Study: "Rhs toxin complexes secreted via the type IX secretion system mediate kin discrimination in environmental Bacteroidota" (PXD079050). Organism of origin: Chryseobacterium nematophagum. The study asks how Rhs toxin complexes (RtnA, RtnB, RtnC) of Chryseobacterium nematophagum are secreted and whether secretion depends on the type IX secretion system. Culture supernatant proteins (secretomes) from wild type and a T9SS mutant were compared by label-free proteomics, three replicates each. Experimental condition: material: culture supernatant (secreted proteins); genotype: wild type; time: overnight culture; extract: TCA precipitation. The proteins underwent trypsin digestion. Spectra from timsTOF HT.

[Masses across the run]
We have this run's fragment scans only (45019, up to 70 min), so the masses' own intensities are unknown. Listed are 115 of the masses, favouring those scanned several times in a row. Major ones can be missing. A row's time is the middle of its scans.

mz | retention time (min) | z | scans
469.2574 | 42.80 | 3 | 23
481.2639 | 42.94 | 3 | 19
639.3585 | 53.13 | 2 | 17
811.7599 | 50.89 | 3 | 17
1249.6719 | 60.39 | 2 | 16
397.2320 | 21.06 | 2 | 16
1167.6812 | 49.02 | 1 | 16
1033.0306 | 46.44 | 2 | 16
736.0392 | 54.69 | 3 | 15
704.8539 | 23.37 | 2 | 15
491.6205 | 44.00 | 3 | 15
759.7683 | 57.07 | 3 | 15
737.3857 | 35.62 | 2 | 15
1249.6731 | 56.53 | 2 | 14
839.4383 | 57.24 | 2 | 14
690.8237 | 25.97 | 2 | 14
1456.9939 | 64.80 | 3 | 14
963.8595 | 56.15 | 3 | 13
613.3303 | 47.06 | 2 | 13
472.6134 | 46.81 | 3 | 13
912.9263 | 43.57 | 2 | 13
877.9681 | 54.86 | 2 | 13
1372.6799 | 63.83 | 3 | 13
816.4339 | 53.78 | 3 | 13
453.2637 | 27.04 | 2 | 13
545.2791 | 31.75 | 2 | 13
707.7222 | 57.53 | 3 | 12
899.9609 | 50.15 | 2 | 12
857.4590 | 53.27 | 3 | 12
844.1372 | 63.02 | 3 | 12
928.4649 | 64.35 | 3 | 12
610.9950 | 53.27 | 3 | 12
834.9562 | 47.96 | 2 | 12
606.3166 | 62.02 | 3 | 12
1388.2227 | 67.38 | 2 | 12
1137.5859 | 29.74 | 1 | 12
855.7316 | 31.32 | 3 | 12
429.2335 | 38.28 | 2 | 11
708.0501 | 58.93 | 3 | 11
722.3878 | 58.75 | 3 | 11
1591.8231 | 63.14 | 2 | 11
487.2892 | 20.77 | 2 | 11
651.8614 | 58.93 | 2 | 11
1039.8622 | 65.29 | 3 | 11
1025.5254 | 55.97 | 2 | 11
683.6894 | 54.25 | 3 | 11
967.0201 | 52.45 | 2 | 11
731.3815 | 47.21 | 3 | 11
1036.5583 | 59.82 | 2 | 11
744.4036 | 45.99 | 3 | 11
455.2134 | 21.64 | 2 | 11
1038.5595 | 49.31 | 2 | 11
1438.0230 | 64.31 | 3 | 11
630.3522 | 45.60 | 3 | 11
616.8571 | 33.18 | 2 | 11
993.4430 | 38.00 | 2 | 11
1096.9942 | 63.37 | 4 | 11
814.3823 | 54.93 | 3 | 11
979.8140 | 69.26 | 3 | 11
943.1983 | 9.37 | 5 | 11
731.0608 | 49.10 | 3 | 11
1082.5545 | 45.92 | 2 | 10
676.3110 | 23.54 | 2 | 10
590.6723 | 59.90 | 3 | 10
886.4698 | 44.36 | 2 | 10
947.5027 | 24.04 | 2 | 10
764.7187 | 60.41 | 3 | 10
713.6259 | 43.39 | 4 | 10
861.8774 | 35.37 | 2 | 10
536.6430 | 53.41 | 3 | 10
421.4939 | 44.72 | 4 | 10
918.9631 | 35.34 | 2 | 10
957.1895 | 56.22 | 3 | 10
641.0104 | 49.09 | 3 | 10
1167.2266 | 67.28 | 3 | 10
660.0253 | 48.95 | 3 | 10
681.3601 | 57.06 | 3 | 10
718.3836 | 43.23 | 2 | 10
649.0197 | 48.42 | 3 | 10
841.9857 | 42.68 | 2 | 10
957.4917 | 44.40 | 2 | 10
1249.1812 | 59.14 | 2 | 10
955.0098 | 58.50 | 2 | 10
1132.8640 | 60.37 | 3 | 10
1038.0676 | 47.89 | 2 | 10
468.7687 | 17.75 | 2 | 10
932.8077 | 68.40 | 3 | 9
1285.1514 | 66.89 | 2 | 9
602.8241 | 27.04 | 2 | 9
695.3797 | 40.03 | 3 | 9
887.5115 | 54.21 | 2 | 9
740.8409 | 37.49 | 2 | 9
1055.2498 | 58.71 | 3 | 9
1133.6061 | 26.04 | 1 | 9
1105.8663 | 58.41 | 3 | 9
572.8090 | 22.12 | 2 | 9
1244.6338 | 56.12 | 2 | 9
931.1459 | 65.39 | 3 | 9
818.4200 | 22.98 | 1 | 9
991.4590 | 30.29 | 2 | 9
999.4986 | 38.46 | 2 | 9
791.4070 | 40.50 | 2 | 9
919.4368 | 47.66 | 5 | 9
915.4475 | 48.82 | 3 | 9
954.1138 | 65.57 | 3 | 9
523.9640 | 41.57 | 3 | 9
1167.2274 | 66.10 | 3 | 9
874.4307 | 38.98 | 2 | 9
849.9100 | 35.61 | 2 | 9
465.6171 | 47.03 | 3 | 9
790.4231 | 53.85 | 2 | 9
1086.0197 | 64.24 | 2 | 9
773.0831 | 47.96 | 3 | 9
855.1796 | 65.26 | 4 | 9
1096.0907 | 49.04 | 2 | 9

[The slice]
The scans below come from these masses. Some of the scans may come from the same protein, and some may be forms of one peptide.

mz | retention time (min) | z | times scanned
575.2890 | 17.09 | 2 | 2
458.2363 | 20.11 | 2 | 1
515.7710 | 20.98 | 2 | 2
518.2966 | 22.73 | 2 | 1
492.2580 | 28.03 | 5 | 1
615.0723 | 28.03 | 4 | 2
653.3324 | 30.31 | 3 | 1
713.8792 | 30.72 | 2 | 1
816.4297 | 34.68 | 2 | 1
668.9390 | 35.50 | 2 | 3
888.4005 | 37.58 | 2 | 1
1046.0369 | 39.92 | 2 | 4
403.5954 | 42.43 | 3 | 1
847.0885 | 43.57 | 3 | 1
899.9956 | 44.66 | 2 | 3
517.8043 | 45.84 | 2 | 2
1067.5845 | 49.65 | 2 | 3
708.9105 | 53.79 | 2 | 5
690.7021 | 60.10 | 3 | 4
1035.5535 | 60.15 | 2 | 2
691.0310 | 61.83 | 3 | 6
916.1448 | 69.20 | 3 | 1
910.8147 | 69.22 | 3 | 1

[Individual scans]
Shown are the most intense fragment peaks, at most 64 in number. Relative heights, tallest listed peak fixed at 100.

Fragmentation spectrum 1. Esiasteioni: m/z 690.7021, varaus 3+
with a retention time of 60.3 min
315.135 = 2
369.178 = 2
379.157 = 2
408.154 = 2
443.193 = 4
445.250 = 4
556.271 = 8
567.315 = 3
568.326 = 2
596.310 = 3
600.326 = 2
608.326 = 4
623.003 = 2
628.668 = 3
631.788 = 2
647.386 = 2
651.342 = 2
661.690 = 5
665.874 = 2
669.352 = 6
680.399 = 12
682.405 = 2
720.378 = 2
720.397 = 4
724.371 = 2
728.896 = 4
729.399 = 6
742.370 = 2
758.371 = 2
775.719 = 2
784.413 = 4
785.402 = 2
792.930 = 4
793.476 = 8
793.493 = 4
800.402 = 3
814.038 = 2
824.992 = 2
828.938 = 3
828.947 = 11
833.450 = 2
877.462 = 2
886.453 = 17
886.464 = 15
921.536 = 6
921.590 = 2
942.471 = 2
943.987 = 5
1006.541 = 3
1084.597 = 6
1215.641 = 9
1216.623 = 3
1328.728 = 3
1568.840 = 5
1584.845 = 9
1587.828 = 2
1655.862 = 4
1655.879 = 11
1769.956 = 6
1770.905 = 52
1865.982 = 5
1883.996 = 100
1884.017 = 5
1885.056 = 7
Sequences that fit:
1) SVIDAQQLMYQLLEYKK, probability 95%
Peak identities:
  567.315 y4
  596.310 b6-H2O
  608.326 y9++
  628.668 y15+++
  661.690 y16+++
  680.399 y5
  720.378 y11-NH3++
  724.371 b7-H2O
  728.896 y11++
  729.399 y11++ isotope
  742.370 b7
  784.413 y12-NH3++
  792.930 y12++
  793.476 y6
  921.536 y7
  1084.597 y8
  1215.641 y9
  1328.728 y10
  1584.845 y12
  1655.879 y13
  1770.905 y14
  1865.982 y15-H2O
  1883.996 y15

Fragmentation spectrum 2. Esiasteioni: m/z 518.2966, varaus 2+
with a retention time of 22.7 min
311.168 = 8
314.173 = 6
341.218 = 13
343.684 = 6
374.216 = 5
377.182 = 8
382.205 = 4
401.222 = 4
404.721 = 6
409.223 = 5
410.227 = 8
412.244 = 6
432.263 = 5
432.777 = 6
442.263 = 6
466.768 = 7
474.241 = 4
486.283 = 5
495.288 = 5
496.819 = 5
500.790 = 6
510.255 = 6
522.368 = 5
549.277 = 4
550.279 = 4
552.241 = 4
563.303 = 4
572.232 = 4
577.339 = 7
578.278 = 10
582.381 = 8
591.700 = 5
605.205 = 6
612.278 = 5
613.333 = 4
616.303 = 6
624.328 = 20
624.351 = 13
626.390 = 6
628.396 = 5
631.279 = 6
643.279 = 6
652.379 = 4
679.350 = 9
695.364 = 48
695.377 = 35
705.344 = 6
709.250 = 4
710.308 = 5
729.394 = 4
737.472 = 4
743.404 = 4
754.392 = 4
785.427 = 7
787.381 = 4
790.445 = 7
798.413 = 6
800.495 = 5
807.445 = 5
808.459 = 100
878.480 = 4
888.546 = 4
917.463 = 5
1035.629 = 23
Sequences that fit:
1) NILAEKYGK, probability 98%
Peak identities:
  314.173 int. LAE
  341.218 b3
  442.263 int. LAEK
  495.288 y4
  624.328 y5
  652.379 b6-NH3
  695.377 y6
  790.445 y7-H2O
  808.459 y7

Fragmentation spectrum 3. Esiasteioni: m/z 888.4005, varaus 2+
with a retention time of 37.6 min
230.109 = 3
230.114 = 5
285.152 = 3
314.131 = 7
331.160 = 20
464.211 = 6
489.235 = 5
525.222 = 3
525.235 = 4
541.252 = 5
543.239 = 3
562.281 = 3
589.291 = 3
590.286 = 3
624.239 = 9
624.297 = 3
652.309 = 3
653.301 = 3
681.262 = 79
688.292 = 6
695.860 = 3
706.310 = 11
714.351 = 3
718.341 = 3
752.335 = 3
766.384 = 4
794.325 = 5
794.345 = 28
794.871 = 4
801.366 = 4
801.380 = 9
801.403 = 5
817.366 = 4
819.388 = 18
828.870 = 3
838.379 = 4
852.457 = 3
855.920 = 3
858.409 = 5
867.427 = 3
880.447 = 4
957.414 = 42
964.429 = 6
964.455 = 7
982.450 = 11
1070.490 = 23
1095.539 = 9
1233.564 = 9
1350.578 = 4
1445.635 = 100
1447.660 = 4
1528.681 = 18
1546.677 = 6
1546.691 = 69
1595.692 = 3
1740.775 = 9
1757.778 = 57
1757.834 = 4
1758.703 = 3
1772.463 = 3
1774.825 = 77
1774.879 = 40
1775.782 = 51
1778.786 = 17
Sequences that fit:
1) TQTPDYLYIGC(cam)SDSR, probability 99%
Peak identities:
  230.114 b2
  314.131 b3-NH3
  331.160 b3
  464.211 y4
  489.235 int. PDYL
  525.235 b5-H2O
  543.239 b5
  624.239 y5
  681.262 y6
  688.292 b6-H2O
  706.310 b6
  794.345 y7
  801.380 b7-H2O
  819.388 b7
  828.870 y14-H2O++
  957.414 y8
  964.429 b8-H2O
  982.450 b8
  1070.490 y9
  1095.539 b9
  1233.564 y10
  1445.635 y12
  1528.681 y13-H2O
  1546.691 y13
  1775.782 parent

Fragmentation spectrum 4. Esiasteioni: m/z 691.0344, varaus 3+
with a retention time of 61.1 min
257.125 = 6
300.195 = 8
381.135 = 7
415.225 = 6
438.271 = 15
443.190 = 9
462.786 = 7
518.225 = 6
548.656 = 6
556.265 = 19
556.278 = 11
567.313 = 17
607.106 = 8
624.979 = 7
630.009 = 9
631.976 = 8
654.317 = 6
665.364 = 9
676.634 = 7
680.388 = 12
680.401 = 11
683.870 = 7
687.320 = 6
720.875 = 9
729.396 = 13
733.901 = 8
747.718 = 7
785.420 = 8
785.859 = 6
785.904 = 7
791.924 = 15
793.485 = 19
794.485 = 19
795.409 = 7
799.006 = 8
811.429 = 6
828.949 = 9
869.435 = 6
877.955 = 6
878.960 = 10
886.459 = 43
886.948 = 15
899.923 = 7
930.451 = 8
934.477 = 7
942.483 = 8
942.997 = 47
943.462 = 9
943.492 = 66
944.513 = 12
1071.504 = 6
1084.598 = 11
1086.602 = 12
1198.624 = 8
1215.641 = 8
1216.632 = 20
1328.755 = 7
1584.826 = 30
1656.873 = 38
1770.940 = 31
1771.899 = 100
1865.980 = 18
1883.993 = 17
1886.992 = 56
Relative to scan 1, the neutral mass is about 1.00 Da heavier. The peaks in common include scan 1's y4, y5 and y6. Shifted by that mass, divided by the ion's charge: scan 1's y9 to 1216.632, y11++ to 729.396, y13 to 1656.873, y14 to 1771.899.
Sequences that fit:
1) SVIDAQQLMYQ(deam)LLEYKK, probability 65%
2) SVIDAQQ(deam)LMYQLLEYKK, probability 10%
3) anything else, probability 25%
The site of the modification is ambiguous.
Peak identities, assuming the first:
  300.195 b3
  415.225 b4
  438.271 y3
  443.190 int. DAQQ
  567.313 y4
  665.364 y10++
  680.401 y5
  720.875 y11-NH3++
  729.396 y11++
  793.485 y6
  828.949 y13++
  877.955 y14-NH3++
  886.459 y14++
  934.477 y15-NH3++
  942.997 y15++
  943.492 y15++ isotope
  1198.624 y9-H2O
  1216.632 y9
  1656.873 y13
  1771.899 y14

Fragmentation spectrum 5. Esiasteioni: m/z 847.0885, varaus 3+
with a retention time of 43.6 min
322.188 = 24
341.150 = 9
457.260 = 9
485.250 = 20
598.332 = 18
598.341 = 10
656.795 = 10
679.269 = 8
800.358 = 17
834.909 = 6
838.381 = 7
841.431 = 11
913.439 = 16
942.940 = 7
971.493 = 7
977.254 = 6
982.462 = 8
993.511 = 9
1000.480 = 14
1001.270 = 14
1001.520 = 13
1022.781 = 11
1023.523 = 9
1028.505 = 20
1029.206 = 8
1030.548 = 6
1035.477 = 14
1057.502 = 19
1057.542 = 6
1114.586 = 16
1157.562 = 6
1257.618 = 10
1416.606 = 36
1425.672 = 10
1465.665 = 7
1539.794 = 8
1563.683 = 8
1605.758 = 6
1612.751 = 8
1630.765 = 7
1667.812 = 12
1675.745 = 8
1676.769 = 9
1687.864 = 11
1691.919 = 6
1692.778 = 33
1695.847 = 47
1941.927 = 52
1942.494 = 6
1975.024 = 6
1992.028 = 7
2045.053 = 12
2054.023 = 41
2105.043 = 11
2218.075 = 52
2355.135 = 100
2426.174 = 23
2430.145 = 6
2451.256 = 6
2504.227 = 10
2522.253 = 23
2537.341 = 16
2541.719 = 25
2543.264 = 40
Sequences that fit:
1) LAHYIGSTSALLNYVEKEDC(cam)QK, probability 99%
Peak identities:
  322.188 b3
  485.250 b4
  598.332 b5
  656.795 y10++
  679.269 y5
  942.940 y16++
  1001.520 b10
  1035.477 y8
  1114.586 b11
  1425.672 y11
  1941.927 y17
  2105.043 b19
  2218.075 y19
  2355.135 y20
  2426.174 y21

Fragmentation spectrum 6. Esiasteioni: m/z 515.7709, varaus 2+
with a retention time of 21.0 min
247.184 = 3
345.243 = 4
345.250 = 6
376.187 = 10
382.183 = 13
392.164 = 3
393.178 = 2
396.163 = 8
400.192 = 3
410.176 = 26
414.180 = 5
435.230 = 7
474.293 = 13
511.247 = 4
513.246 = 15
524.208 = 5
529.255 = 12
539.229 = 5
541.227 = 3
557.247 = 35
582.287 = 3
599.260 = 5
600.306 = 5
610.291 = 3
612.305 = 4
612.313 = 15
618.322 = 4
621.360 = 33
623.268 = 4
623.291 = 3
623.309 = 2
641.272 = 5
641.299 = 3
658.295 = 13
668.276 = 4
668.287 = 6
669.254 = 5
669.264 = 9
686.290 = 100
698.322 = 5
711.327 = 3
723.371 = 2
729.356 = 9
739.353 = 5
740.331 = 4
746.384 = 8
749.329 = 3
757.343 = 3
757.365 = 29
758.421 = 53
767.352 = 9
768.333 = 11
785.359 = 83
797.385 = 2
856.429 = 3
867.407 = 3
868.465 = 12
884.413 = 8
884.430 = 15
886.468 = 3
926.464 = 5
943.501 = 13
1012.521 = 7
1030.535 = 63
Sequences that fit:
1) SGQHFEVVK, probability 99%
Peak identities:
  345.250 y3
  376.187 int. FEV
  382.183 a4
  392.164 b4-H2O
  393.178 b7++
  410.176 b4
  414.180 int. HFE
  435.230 y7-NH3++
  474.293 y4
  513.246 int. HFEV
  529.255 a5
  557.247 b5
  621.360 y5
  658.295 a6
  668.276 b6-H2O
  669.264 b6-NH3
  686.290 b6
  757.365 a7
  758.421 y6
  767.352 b7-H2O
  768.333 b7-NH3
  785.359 b7
  856.429 a8
  867.407 b8-NH3
  868.465 y7-H2O
  884.430 b8
  943.501 y8
  1030.535 parent

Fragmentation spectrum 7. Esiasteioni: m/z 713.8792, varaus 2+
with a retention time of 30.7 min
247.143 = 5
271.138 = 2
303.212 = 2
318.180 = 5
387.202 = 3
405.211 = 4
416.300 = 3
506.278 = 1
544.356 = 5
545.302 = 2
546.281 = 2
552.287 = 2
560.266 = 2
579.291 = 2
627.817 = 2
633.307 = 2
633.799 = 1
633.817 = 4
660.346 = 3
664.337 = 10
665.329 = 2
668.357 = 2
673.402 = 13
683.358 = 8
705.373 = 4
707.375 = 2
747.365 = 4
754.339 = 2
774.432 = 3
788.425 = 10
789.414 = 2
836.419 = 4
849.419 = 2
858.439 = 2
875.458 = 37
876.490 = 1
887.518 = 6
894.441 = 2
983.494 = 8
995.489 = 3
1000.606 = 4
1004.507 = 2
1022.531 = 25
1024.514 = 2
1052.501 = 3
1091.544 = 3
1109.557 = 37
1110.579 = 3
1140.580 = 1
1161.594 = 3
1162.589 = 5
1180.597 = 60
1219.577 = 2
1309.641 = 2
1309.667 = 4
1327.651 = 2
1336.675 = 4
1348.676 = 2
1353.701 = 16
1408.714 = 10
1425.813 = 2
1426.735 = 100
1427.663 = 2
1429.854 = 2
Sequences that fit:
1) VFASFSDEQIRK, probability 90%
Peak identities:
  247.143 b2
  303.212 y2
  318.180 b3
  387.202 b4-H2O
  405.211 b4
  416.300 y3
  544.356 y4
  546.281 y9-H2O++
  552.287 b5
  664.337 y11++
  673.402 y5
  754.339 b7
  788.425 y6
  858.439 y7-NH3
  875.458 y7
  1004.507 y8-H2O
  1022.531 y8
  1091.544 y9-H2O
  1109.557 y9
  1162.589 y10-H2O
  1180.597 y10
  1309.641 y11-H2O
  1327.651 y11
  1426.735 parent

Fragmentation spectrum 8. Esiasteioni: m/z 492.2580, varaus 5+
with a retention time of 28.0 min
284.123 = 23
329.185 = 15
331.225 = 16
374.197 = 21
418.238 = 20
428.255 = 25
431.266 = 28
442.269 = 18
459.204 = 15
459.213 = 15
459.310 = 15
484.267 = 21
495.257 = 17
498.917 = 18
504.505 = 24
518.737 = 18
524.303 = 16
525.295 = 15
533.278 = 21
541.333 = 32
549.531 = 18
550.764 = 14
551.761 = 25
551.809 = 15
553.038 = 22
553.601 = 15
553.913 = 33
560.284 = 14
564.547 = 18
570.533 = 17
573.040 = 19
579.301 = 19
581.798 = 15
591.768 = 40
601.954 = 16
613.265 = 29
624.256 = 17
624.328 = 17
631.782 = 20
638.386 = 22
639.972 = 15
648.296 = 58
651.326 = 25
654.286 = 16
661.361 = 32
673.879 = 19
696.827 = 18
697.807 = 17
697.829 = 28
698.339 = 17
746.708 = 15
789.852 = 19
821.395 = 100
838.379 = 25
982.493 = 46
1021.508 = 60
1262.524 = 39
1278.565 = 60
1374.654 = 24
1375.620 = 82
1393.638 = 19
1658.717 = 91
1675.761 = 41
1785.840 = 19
Sequences that fit:
1) VSQLLIKPADPNC(cam)TVC(cam)KDDRK, probability 99%
Peak identities:
  284.123 int. PAD
  418.238 y3
  428.255 b4
  442.269 int. SQLL
  524.303 b5-NH3
  541.333 b5
  601.954 y15+++
  648.296 y10++
  661.361 y5
  696.827 y11++
  789.852 y13++
  821.395 y6
  838.379 y14++
  1021.508 y8
  1278.565 y10-NH3
  1375.620 y11-NH3
  1658.717 y14-NH3
  1675.761 y14
  1785.840 y15-H2O

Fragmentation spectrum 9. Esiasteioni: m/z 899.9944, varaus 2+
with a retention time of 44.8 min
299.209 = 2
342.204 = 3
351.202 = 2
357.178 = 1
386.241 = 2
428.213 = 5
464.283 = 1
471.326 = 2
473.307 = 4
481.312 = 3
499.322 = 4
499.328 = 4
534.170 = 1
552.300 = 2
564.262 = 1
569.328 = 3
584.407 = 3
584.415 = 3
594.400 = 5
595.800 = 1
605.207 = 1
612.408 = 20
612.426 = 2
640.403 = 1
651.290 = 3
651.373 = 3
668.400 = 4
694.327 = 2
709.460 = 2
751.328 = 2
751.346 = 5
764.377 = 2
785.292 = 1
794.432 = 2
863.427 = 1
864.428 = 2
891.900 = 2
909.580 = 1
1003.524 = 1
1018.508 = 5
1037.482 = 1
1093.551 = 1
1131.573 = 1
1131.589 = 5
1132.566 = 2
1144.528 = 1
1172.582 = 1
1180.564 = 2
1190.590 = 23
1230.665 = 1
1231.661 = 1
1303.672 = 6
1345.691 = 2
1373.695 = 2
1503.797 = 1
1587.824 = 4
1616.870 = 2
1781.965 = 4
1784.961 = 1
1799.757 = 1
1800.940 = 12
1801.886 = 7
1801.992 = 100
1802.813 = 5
Sequences that fit:
1) LVELNVQEQC(cam)INVIK, probability 90%
Peak identities:
  342.204 b3
  473.307 y4
  552.300 b5-NH3
  569.328 b5
  640.403 a6
  651.373 b6-NH3
  668.400 b6
  1003.524 y8
  1131.589 y9
  1230.665 y10
  1231.661 y10 isotope

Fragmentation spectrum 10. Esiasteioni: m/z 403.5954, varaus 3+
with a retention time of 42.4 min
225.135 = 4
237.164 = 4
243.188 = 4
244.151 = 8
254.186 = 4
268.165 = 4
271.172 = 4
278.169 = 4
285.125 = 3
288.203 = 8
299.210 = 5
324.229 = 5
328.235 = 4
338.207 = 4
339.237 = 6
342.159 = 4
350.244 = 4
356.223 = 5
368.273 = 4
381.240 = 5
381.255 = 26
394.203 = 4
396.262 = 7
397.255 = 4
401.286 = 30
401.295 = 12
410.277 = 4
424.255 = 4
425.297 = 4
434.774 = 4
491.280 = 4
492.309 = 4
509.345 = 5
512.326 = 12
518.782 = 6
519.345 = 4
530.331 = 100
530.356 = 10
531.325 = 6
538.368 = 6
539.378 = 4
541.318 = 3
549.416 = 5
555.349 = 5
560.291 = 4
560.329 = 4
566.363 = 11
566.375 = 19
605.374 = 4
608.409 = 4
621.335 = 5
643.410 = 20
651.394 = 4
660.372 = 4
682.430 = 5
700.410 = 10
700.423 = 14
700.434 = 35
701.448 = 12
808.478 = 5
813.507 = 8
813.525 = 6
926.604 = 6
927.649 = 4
Sequences that fit:
1) GKPILGLEIIR, probability 99%
Peak identities:
  271.172 y2-NH3
  288.203 y2
  324.229 int. PIL
  339.237 int. KPI
  396.262 b4
  401.286 y3
  492.309 b5-NH3
  509.345 b5
  512.326 y9++
  530.331 y4
  538.368 a6
  566.363 b6
  643.410 y5
  682.430 y6-H2O
  700.434 y6
  808.478 b8
  813.525 y7
  926.604 y8

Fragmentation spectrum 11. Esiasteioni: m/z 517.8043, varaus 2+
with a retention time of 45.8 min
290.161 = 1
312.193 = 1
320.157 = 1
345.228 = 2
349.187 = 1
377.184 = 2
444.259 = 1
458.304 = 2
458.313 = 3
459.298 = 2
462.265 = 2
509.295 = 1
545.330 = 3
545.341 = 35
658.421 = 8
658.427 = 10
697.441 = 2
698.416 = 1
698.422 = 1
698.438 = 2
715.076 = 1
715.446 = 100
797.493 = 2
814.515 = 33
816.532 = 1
Sequences that fit:
1) GYVGLSLLGR, probability 99%
Peak identities:
  320.157 b3
  345.228 y3
  349.187 a4
  377.184 b4
  458.304 y4
  509.295 parent-NH3++
  545.341 y5
  658.427 y6
  697.441 y7-H2O
  698.422 y7-NH3
  715.446 y7
  797.493 y8-NH3
  814.515 y8

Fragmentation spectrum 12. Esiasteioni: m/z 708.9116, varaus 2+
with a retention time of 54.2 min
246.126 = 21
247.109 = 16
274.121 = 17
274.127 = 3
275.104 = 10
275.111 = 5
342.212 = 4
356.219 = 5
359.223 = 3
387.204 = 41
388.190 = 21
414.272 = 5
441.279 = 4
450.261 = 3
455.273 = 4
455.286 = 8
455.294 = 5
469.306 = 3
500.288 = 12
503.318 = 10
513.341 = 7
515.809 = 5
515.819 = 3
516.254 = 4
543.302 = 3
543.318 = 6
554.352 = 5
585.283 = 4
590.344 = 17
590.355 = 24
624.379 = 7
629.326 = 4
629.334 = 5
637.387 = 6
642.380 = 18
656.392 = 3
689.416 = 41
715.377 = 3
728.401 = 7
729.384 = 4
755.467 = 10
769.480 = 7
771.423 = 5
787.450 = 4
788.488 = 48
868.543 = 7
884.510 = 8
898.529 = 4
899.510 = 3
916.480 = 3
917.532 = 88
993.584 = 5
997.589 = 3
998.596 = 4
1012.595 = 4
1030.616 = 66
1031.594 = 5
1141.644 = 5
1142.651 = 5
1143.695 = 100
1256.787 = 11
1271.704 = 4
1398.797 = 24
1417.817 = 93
Sequences that fit: not identified

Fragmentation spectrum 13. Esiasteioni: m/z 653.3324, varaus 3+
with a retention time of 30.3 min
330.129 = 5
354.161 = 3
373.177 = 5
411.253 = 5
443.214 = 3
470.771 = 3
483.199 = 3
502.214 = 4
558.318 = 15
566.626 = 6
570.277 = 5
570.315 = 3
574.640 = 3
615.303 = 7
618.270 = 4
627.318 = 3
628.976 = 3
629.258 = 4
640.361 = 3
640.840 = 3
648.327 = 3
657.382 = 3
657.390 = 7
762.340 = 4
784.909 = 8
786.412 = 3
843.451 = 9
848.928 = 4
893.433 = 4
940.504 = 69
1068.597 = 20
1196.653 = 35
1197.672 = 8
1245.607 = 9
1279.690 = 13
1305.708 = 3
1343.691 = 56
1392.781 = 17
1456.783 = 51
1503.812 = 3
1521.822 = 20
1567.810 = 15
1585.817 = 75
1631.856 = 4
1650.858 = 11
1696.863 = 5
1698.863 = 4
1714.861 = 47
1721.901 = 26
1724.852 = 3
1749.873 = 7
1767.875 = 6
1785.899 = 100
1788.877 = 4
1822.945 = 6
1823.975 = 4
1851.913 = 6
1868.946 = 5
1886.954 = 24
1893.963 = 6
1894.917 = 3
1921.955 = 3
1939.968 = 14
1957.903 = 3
Sequences that fit:
1) ATAEELM(ox)GAKPGEVFVHR, probability 99%
Peak identities:
  330.129 int. AEE
  373.177 b4
  411.253 y3
  443.214 int. AEEL
  502.214 b5
  558.318 y4
  570.315 y10++
  615.303 b6
  640.361 y5-NH3
  657.382 y5
  762.340 b7
  784.909 y14-NH3++
  786.412 y6
  843.451 y7
  848.928 y15-H2O++
  940.504 y8
  1068.597 y9
  1196.653 y11
  1279.690 y12-CH4SO
  1343.691 y12
  1392.781 y13-CH4SO
  1456.783 y13
  1521.822 y14-CH4SO
  1567.810 y14-H2O
  1585.817 y14
  1650.858 y15-CH4SO
  1696.863 y15-H2O
  1714.861 y15
  1721.901 y16-CH4SO
  1767.875 y16-H2O
  1785.899 y16
  1822.945 y17-CH4SO
  1868.946 y17-H2O
  1886.954 y17

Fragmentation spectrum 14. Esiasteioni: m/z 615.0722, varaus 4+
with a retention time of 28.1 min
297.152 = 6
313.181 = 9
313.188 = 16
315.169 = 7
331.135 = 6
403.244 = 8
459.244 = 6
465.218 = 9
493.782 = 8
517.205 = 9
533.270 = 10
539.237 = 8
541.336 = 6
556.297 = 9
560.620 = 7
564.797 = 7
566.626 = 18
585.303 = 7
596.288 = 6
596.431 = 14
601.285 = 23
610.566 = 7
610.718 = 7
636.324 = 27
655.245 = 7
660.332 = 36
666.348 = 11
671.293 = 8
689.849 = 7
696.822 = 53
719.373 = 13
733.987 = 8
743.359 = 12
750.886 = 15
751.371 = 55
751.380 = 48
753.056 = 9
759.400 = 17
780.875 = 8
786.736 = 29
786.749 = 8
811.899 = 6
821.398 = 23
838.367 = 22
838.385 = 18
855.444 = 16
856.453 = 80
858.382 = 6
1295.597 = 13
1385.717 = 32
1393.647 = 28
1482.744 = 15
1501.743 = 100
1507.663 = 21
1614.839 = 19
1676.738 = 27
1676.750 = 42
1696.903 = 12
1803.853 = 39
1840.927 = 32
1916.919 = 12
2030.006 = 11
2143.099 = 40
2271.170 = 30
The same neutral mass as scan 8, in a different charge state and at about the same time. Shared peaks include that scan's b5, y6, y11++ and y14++.
Sequences that fit:
1) VSQLLIKPADPNC(cam)TVC(cam)KDDRK, probability 99%
Peak identities:
  297.152 b3-H2O
  315.169 b3
  533.270 y4
  541.336 b5
  610.566 parent-H2O++++
  696.822 y11++
  786.736 y20+++
  821.398 y6
  838.385 y14++
  1295.597 y10
  1507.663 y12
  1803.853 y15
  1916.919 y16
  2030.006 y17
  2143.099 y18
  2271.170 y19

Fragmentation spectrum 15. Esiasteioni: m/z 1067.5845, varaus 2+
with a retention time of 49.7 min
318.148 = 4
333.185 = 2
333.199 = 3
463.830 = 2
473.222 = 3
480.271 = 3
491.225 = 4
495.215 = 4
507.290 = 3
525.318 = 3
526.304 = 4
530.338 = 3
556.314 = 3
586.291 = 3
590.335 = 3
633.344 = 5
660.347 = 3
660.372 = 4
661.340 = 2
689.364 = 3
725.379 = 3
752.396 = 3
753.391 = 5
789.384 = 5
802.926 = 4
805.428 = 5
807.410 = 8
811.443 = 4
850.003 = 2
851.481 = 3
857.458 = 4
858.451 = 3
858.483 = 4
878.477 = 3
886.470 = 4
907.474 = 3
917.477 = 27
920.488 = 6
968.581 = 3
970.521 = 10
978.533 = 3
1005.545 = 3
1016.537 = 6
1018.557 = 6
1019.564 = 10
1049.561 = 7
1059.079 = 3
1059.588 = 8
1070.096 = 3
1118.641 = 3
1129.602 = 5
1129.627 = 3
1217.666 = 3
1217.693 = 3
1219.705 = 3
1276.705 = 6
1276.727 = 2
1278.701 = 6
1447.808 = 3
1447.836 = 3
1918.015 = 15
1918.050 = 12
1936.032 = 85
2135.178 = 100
Sequences that fit:
1) VVPAGTYGLFIVPTEKEWK, probability 90%
Peak identities:
  507.290 b6-H2O
  556.314 y9-H2O++
  590.335 y4
  805.428 y13++
  858.483 b9
  917.477 y7
  1005.545 b10
  1016.537 y8
  1059.079 parent-NH3++
  1118.641 b11
  1129.627 y9
  1217.693 b12
  1276.705 y10
  1918.015 y17-H2O
  1936.032 y17

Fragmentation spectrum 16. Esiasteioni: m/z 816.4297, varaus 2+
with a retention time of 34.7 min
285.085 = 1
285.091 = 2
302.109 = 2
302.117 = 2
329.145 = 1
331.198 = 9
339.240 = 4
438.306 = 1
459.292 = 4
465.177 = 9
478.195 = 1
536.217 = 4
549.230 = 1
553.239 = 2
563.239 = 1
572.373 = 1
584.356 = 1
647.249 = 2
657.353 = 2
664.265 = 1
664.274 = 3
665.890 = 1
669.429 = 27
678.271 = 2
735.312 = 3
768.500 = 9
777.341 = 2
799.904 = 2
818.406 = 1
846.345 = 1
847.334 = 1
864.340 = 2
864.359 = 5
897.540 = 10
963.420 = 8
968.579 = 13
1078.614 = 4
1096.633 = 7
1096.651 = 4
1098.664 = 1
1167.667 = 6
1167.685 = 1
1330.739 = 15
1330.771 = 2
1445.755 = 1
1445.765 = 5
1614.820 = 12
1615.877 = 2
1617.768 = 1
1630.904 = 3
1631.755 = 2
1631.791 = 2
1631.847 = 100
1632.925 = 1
Sequences that fit:
1) WDYAQAEVPLKPSK, probability 99%
Peak identities:
  302.117 b2
  329.145 int. QAE
  331.198 y3
  339.240 int. PLK
  438.306 int. VPLK
  459.292 y4
  465.177 b3
  478.195 int. DYAQ
  536.217 b4
  572.373 y5
  647.249 b5-NH3
  657.353 y12-NH3++
  664.274 b5
  669.429 y6
  735.312 b6
  768.500 y7
  846.345 b7-H2O
  847.334 b7-NH3
  864.359 b7
  897.540 y8
  963.420 b8
  968.579 y9
  1078.614 y10-H2O
  1096.633 y10
  1167.667 y11
  1330.739 y12
  1445.765 y13
  1631.847 parent

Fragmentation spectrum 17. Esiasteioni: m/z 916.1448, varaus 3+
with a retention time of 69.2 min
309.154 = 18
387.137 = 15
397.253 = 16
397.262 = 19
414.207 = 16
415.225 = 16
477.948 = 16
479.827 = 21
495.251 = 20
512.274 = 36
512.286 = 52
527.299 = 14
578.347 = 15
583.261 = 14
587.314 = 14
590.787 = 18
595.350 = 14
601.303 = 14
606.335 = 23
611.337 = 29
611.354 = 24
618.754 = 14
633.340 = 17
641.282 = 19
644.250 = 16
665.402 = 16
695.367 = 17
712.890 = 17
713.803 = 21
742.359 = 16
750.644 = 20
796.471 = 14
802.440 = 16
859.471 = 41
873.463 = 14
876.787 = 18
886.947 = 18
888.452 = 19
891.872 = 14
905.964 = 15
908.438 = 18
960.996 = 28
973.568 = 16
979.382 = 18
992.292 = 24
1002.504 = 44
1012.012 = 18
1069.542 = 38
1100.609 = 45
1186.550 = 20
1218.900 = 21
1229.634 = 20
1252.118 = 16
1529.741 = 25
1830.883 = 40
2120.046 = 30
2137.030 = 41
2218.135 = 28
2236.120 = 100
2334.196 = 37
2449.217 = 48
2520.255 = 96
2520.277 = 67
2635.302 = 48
Sequences that fit:
1) NIANVVNTLDM(ox)SSTAVIQYAVEHLK, probability 90%
Peak identities:
  397.253 y3
  495.251 b5-NH3
  512.286 b5
  611.354 b6
  859.471 y7
  960.996 y17++
  1002.504 y18-H2O++
  1100.609 y9
  1529.741 b15-H2O
  2218.135 y20-NH3
  2334.196 y21

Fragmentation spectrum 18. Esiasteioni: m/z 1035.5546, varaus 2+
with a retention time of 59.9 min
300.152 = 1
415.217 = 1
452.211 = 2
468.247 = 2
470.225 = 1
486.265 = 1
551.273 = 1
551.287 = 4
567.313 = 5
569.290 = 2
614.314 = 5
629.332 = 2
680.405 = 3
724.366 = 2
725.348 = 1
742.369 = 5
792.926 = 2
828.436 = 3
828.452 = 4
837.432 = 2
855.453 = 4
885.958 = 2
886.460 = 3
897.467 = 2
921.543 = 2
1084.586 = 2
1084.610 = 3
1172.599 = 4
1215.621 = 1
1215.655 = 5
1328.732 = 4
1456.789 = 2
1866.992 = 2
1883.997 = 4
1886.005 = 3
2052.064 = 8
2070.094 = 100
The same neutral mass as scan 1, in a different charge state and at about the same time. The peaks in common include scan 1's y4, y5, y7, y8, y9, y10, y12++ and y15.
Sequences that fit:
1) SVIDAQQLMYQLLEYKK, probability 98%
Peak identities:
  415.217 b4
  468.247 b5-H2O
  486.265 b5
  567.313 y4
  614.314 b6
  680.405 y5
  724.366 b7-H2O
  725.348 b7-NH3
  742.369 b7
  792.926 y12++
  828.452 y13++
  837.432 b8-H2O
  855.453 b8
  885.958 y14++
  886.460 y14++ isotope
  921.543 y7
  1084.610 y8
  1215.655 y9
  1328.732 y10
  1456.789 y11
  1866.992 y15-NH3
  1883.997 y15
  2070.094 parent

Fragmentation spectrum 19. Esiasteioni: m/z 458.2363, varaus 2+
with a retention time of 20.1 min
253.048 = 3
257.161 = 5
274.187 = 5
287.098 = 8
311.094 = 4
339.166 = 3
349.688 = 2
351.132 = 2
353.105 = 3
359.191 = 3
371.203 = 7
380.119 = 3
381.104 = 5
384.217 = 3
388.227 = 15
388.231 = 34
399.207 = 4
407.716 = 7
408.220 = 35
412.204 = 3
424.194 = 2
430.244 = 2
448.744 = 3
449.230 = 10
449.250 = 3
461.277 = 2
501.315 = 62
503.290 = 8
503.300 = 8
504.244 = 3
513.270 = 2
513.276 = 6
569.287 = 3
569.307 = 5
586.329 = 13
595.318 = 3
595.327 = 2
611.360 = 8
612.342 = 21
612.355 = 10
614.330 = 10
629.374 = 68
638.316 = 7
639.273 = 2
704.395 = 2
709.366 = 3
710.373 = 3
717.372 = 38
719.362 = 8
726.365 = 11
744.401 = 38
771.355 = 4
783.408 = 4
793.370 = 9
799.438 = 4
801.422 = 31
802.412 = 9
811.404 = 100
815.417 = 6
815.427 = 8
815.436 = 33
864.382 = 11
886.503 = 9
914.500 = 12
Sequences that fit:
1) NGDQLNVR, probability 99%
Peak identities:
  257.161 y2-NH3
  274.187 y2
  287.098 b3
  371.203 y3-NH3
  388.231 y3
  449.230 parent-H2O++
  501.315 y4
  612.342 y5-NH3
  629.374 y5
  744.401 y6
  783.408 y7-H2O
  801.422 y7

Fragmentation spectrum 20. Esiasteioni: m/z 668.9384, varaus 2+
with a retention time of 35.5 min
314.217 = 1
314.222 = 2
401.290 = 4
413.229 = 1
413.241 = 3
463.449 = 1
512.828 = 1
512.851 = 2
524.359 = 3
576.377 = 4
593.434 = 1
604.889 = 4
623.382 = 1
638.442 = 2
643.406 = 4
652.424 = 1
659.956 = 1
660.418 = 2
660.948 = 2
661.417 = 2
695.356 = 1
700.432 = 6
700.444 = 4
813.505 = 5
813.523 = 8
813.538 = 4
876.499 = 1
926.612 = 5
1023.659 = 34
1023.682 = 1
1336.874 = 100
Relative to scan 10, this peptide measures about 128.10 Da heavier. Recurring here: that scan's y3, y5, y6, y7 and y8. Shifted by that mass, divided by the ion's charge: scan 10's b4 to 524.359 (b5 here), y9++ to 576.377 (y10++ here).
Sequences that fit:
1) KGKPILGLEIIR, probability 99%
Peak identities:
  314.217 b3
  401.290 y3
  413.241 int. LGLE
  524.359 b5
  576.377 y10++
  604.889 y11++
  643.406 y5
  660.418 parent-NH3++
  700.432 y6
  813.523 y7
  926.612 y8
  1023.659 y9
  1336.874 parent

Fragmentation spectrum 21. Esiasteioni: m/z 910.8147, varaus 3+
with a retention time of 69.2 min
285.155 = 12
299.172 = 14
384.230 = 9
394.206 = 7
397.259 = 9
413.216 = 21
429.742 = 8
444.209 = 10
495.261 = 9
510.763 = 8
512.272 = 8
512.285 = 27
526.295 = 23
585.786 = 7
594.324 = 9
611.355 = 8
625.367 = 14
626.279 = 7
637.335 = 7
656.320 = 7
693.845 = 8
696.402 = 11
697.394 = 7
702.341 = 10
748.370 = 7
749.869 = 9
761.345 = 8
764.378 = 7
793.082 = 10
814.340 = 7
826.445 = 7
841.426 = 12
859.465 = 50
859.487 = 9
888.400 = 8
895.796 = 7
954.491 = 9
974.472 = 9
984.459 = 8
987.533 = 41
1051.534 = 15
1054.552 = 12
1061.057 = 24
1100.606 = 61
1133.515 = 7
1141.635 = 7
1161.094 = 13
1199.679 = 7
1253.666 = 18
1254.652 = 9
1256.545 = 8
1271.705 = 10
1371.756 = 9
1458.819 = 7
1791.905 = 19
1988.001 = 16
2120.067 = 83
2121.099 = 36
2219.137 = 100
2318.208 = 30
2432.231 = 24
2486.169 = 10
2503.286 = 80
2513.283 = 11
Compared with scan 17, the neutral mass is about 15.99 Da lighter. Shared peaks include scan 17's b5, b6, y3, y7 and y9. Moved by the same mass: scan 17's y21 to 2318.208.
Sequences that fit:
1) NIANVVNTLDMSSTAVIQYAVEHLK, probability 99%
Peak identities:
  285.155 int. ANV
  299.172 b3
  397.259 y3
  413.216 b4
  444.209 int. NTLD
  495.261 b5-NH3
  512.285 b5
  526.295 y4
  594.324 b6-NH3
  611.355 b6
  625.367 y5
  696.402 y6
  826.445 b8
  859.465 y7
  987.533 y8
  1051.534 y19-H2O++
  1054.552 b10
  1100.606 y9
  1199.679 y10
  1253.666 y11-NH3
  1371.756 y12
  1458.819 y13
  1791.905 y16
  1988.001 y18-H2O
  2120.067 y19
  2219.137 y20
  2318.208 y21
  2432.231 y22
  2503.286 y23

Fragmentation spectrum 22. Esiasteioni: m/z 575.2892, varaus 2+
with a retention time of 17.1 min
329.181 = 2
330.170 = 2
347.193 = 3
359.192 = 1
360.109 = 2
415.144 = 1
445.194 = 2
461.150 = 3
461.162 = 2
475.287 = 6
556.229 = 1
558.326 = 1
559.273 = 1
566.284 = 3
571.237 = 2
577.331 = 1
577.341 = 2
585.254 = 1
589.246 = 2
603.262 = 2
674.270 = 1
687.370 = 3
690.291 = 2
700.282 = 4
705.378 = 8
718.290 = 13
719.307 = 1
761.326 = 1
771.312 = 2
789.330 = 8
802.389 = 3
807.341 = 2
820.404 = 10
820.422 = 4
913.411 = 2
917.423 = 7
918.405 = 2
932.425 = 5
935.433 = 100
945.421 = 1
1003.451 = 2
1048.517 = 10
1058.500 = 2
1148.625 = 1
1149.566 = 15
Sequences that fit:
1) TIDDETKQ(deam)AK, probability 99%
Peak identities:
  329.181 y3-H2O
  330.170 b3
  347.193 y3
  359.192 int. ETK
  445.194 b4
  461.150 int. DDET
  475.287 y4
  556.229 b5-H2O
  558.326 y5-H2O
  566.284 parent-H2O++
  687.370 y6-H2O
  705.378 y6
  802.389 y7-H2O
  820.404 y7
  917.423 y8-H2O
  918.405 y8-NH3
  932.425 b8
  935.433 y8
  1003.451 b9
  1048.517 y9
  1149.566 parent

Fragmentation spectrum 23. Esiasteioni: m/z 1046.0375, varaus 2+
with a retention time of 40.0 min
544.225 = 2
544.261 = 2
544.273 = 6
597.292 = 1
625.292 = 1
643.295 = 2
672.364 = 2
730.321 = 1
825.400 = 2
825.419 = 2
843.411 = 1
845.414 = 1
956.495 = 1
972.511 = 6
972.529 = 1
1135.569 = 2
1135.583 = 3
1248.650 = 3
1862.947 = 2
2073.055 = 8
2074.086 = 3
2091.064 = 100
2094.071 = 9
Sequences that fit:
1) EVADEVSILYGGSVKPDNAK, probability 90%
Peak identities:
  544.225 b5
  544.273 y5
  643.295 b6
  672.364 y6
  730.321 b7
  825.400 b8-H2O
  843.411 b8
  956.495 b9
  972.511 y10
  1135.569 y11
  1248.650 y12
  1862.947 y18
  2091.064 parent

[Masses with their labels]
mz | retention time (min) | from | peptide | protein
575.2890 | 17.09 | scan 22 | TIDDETKQ(deam)AK | DUF2147 domain-containing protein (A0A3M7L9J9)
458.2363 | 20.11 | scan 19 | NGDQLNVR | DUF2147 domain-containing protein (A0A3M7L9J9)
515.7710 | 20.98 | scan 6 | SGQHFEVVK | tpiA
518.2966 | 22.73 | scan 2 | NILAEKYGK | tpiA
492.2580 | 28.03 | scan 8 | VSQLLIKPADPNC(cam)TVC(cam)KDDRK | DUF2147 domain-containing protein (A0A3M7L9J9)
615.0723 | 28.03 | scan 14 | VSQLLIKPADPNC(cam)TVC(cam)KDDRK | DUF2147 domain-containing protein (A0A3M7L9J9)
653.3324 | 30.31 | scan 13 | ATAEELM(ox)GAKPGEVFVHR | Carbonic anhydrase (A0A3M7LFR2)
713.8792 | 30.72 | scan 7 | VFASFSDEQIRK | N-acetylmuramoyl-L-alanine amidase (A0A3M7L9E0)
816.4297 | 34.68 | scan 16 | WDYAQAEVPLKPSK | DUF2911 domain-containing protein (A0A3M7LCW6)
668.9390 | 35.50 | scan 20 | KGKPILGLEIIR | DUF2147 domain-containing protein (A0A3M7L9J9)
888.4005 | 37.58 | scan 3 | TQTPDYLYIGC(cam)SDSR | Carbonic anhydrase (A0A3M7LFR2)
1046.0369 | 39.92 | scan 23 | EVADEVSILYGGSVKPDNAK | tpiA
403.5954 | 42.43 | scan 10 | GKPILGLEIIR | DUF2147 domain-containing protein (A0A3M7L9J9)
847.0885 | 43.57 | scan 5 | LAHYIGSTSALLNYVEKEDC(cam)QK | nadA
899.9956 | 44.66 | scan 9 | LVELNVQEQC(cam)INVIK | Carbonic anhydrase (A0A3M7LFR2)
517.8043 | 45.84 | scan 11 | GYVGLSLLGR | DUF2147 domain-containing protein (A0A3M7L9J9)
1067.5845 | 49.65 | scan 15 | VVPAGTYGLFIVPTEKEWK | DUF2911 domain-containing protein (A0A3M7LCW6)
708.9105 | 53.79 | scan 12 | unknown | -
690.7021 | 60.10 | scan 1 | SVIDAQQLMYQLLEYKK | tpiA
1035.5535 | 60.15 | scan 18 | SVIDAQQLMYQLLEYKK | tpiA
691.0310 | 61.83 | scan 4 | SVIDAQQLMYQ(deam)LLEYKK (uncertain) | tpiA, if the peptide is right
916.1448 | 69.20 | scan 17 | NIANVVNTLDM(ox)SSTAVIQYAVEHLK | Carbonic anhydrase (A0A3M7LFR2)
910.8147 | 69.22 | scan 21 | NIANVVNTLDMSSTAVIQYAVEHLK | Carbonic anhydrase (A0A3M7LFR2)

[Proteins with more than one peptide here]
- Scans 1, 2, 6, 18 and 23: 4 peptides of Triosephosphate isomerase (tpiA, A0A3M7L7U7). These scans cover residues 15-31, 137-145 and 193-221 of its 252 residues. Scan 4 may belong here too.
- Scans 3, 9, 13, 17 and 21: 4 peptides of Carbonic anhydrase (D1631_01990, A0A3M7LFR2). These scans cover residues 33-90 and 148-162 of its 222 residues.
- Scans 8, 10, 11, 14, 19, 20 and 22: 6 peptides of DUF2147 domain-containing protein (D1631_06540, A0A3M7L9J9). These scans cover residues 27-36, 53-84 and 114-131 of its 139 residues.
- Scans 15 and 16: 2 peptides of DUF2911 domain-containing protein (D1632_09530, A0A3M7LCW6). These scans cover residues 88-106 and 162-175 of its 201 residues.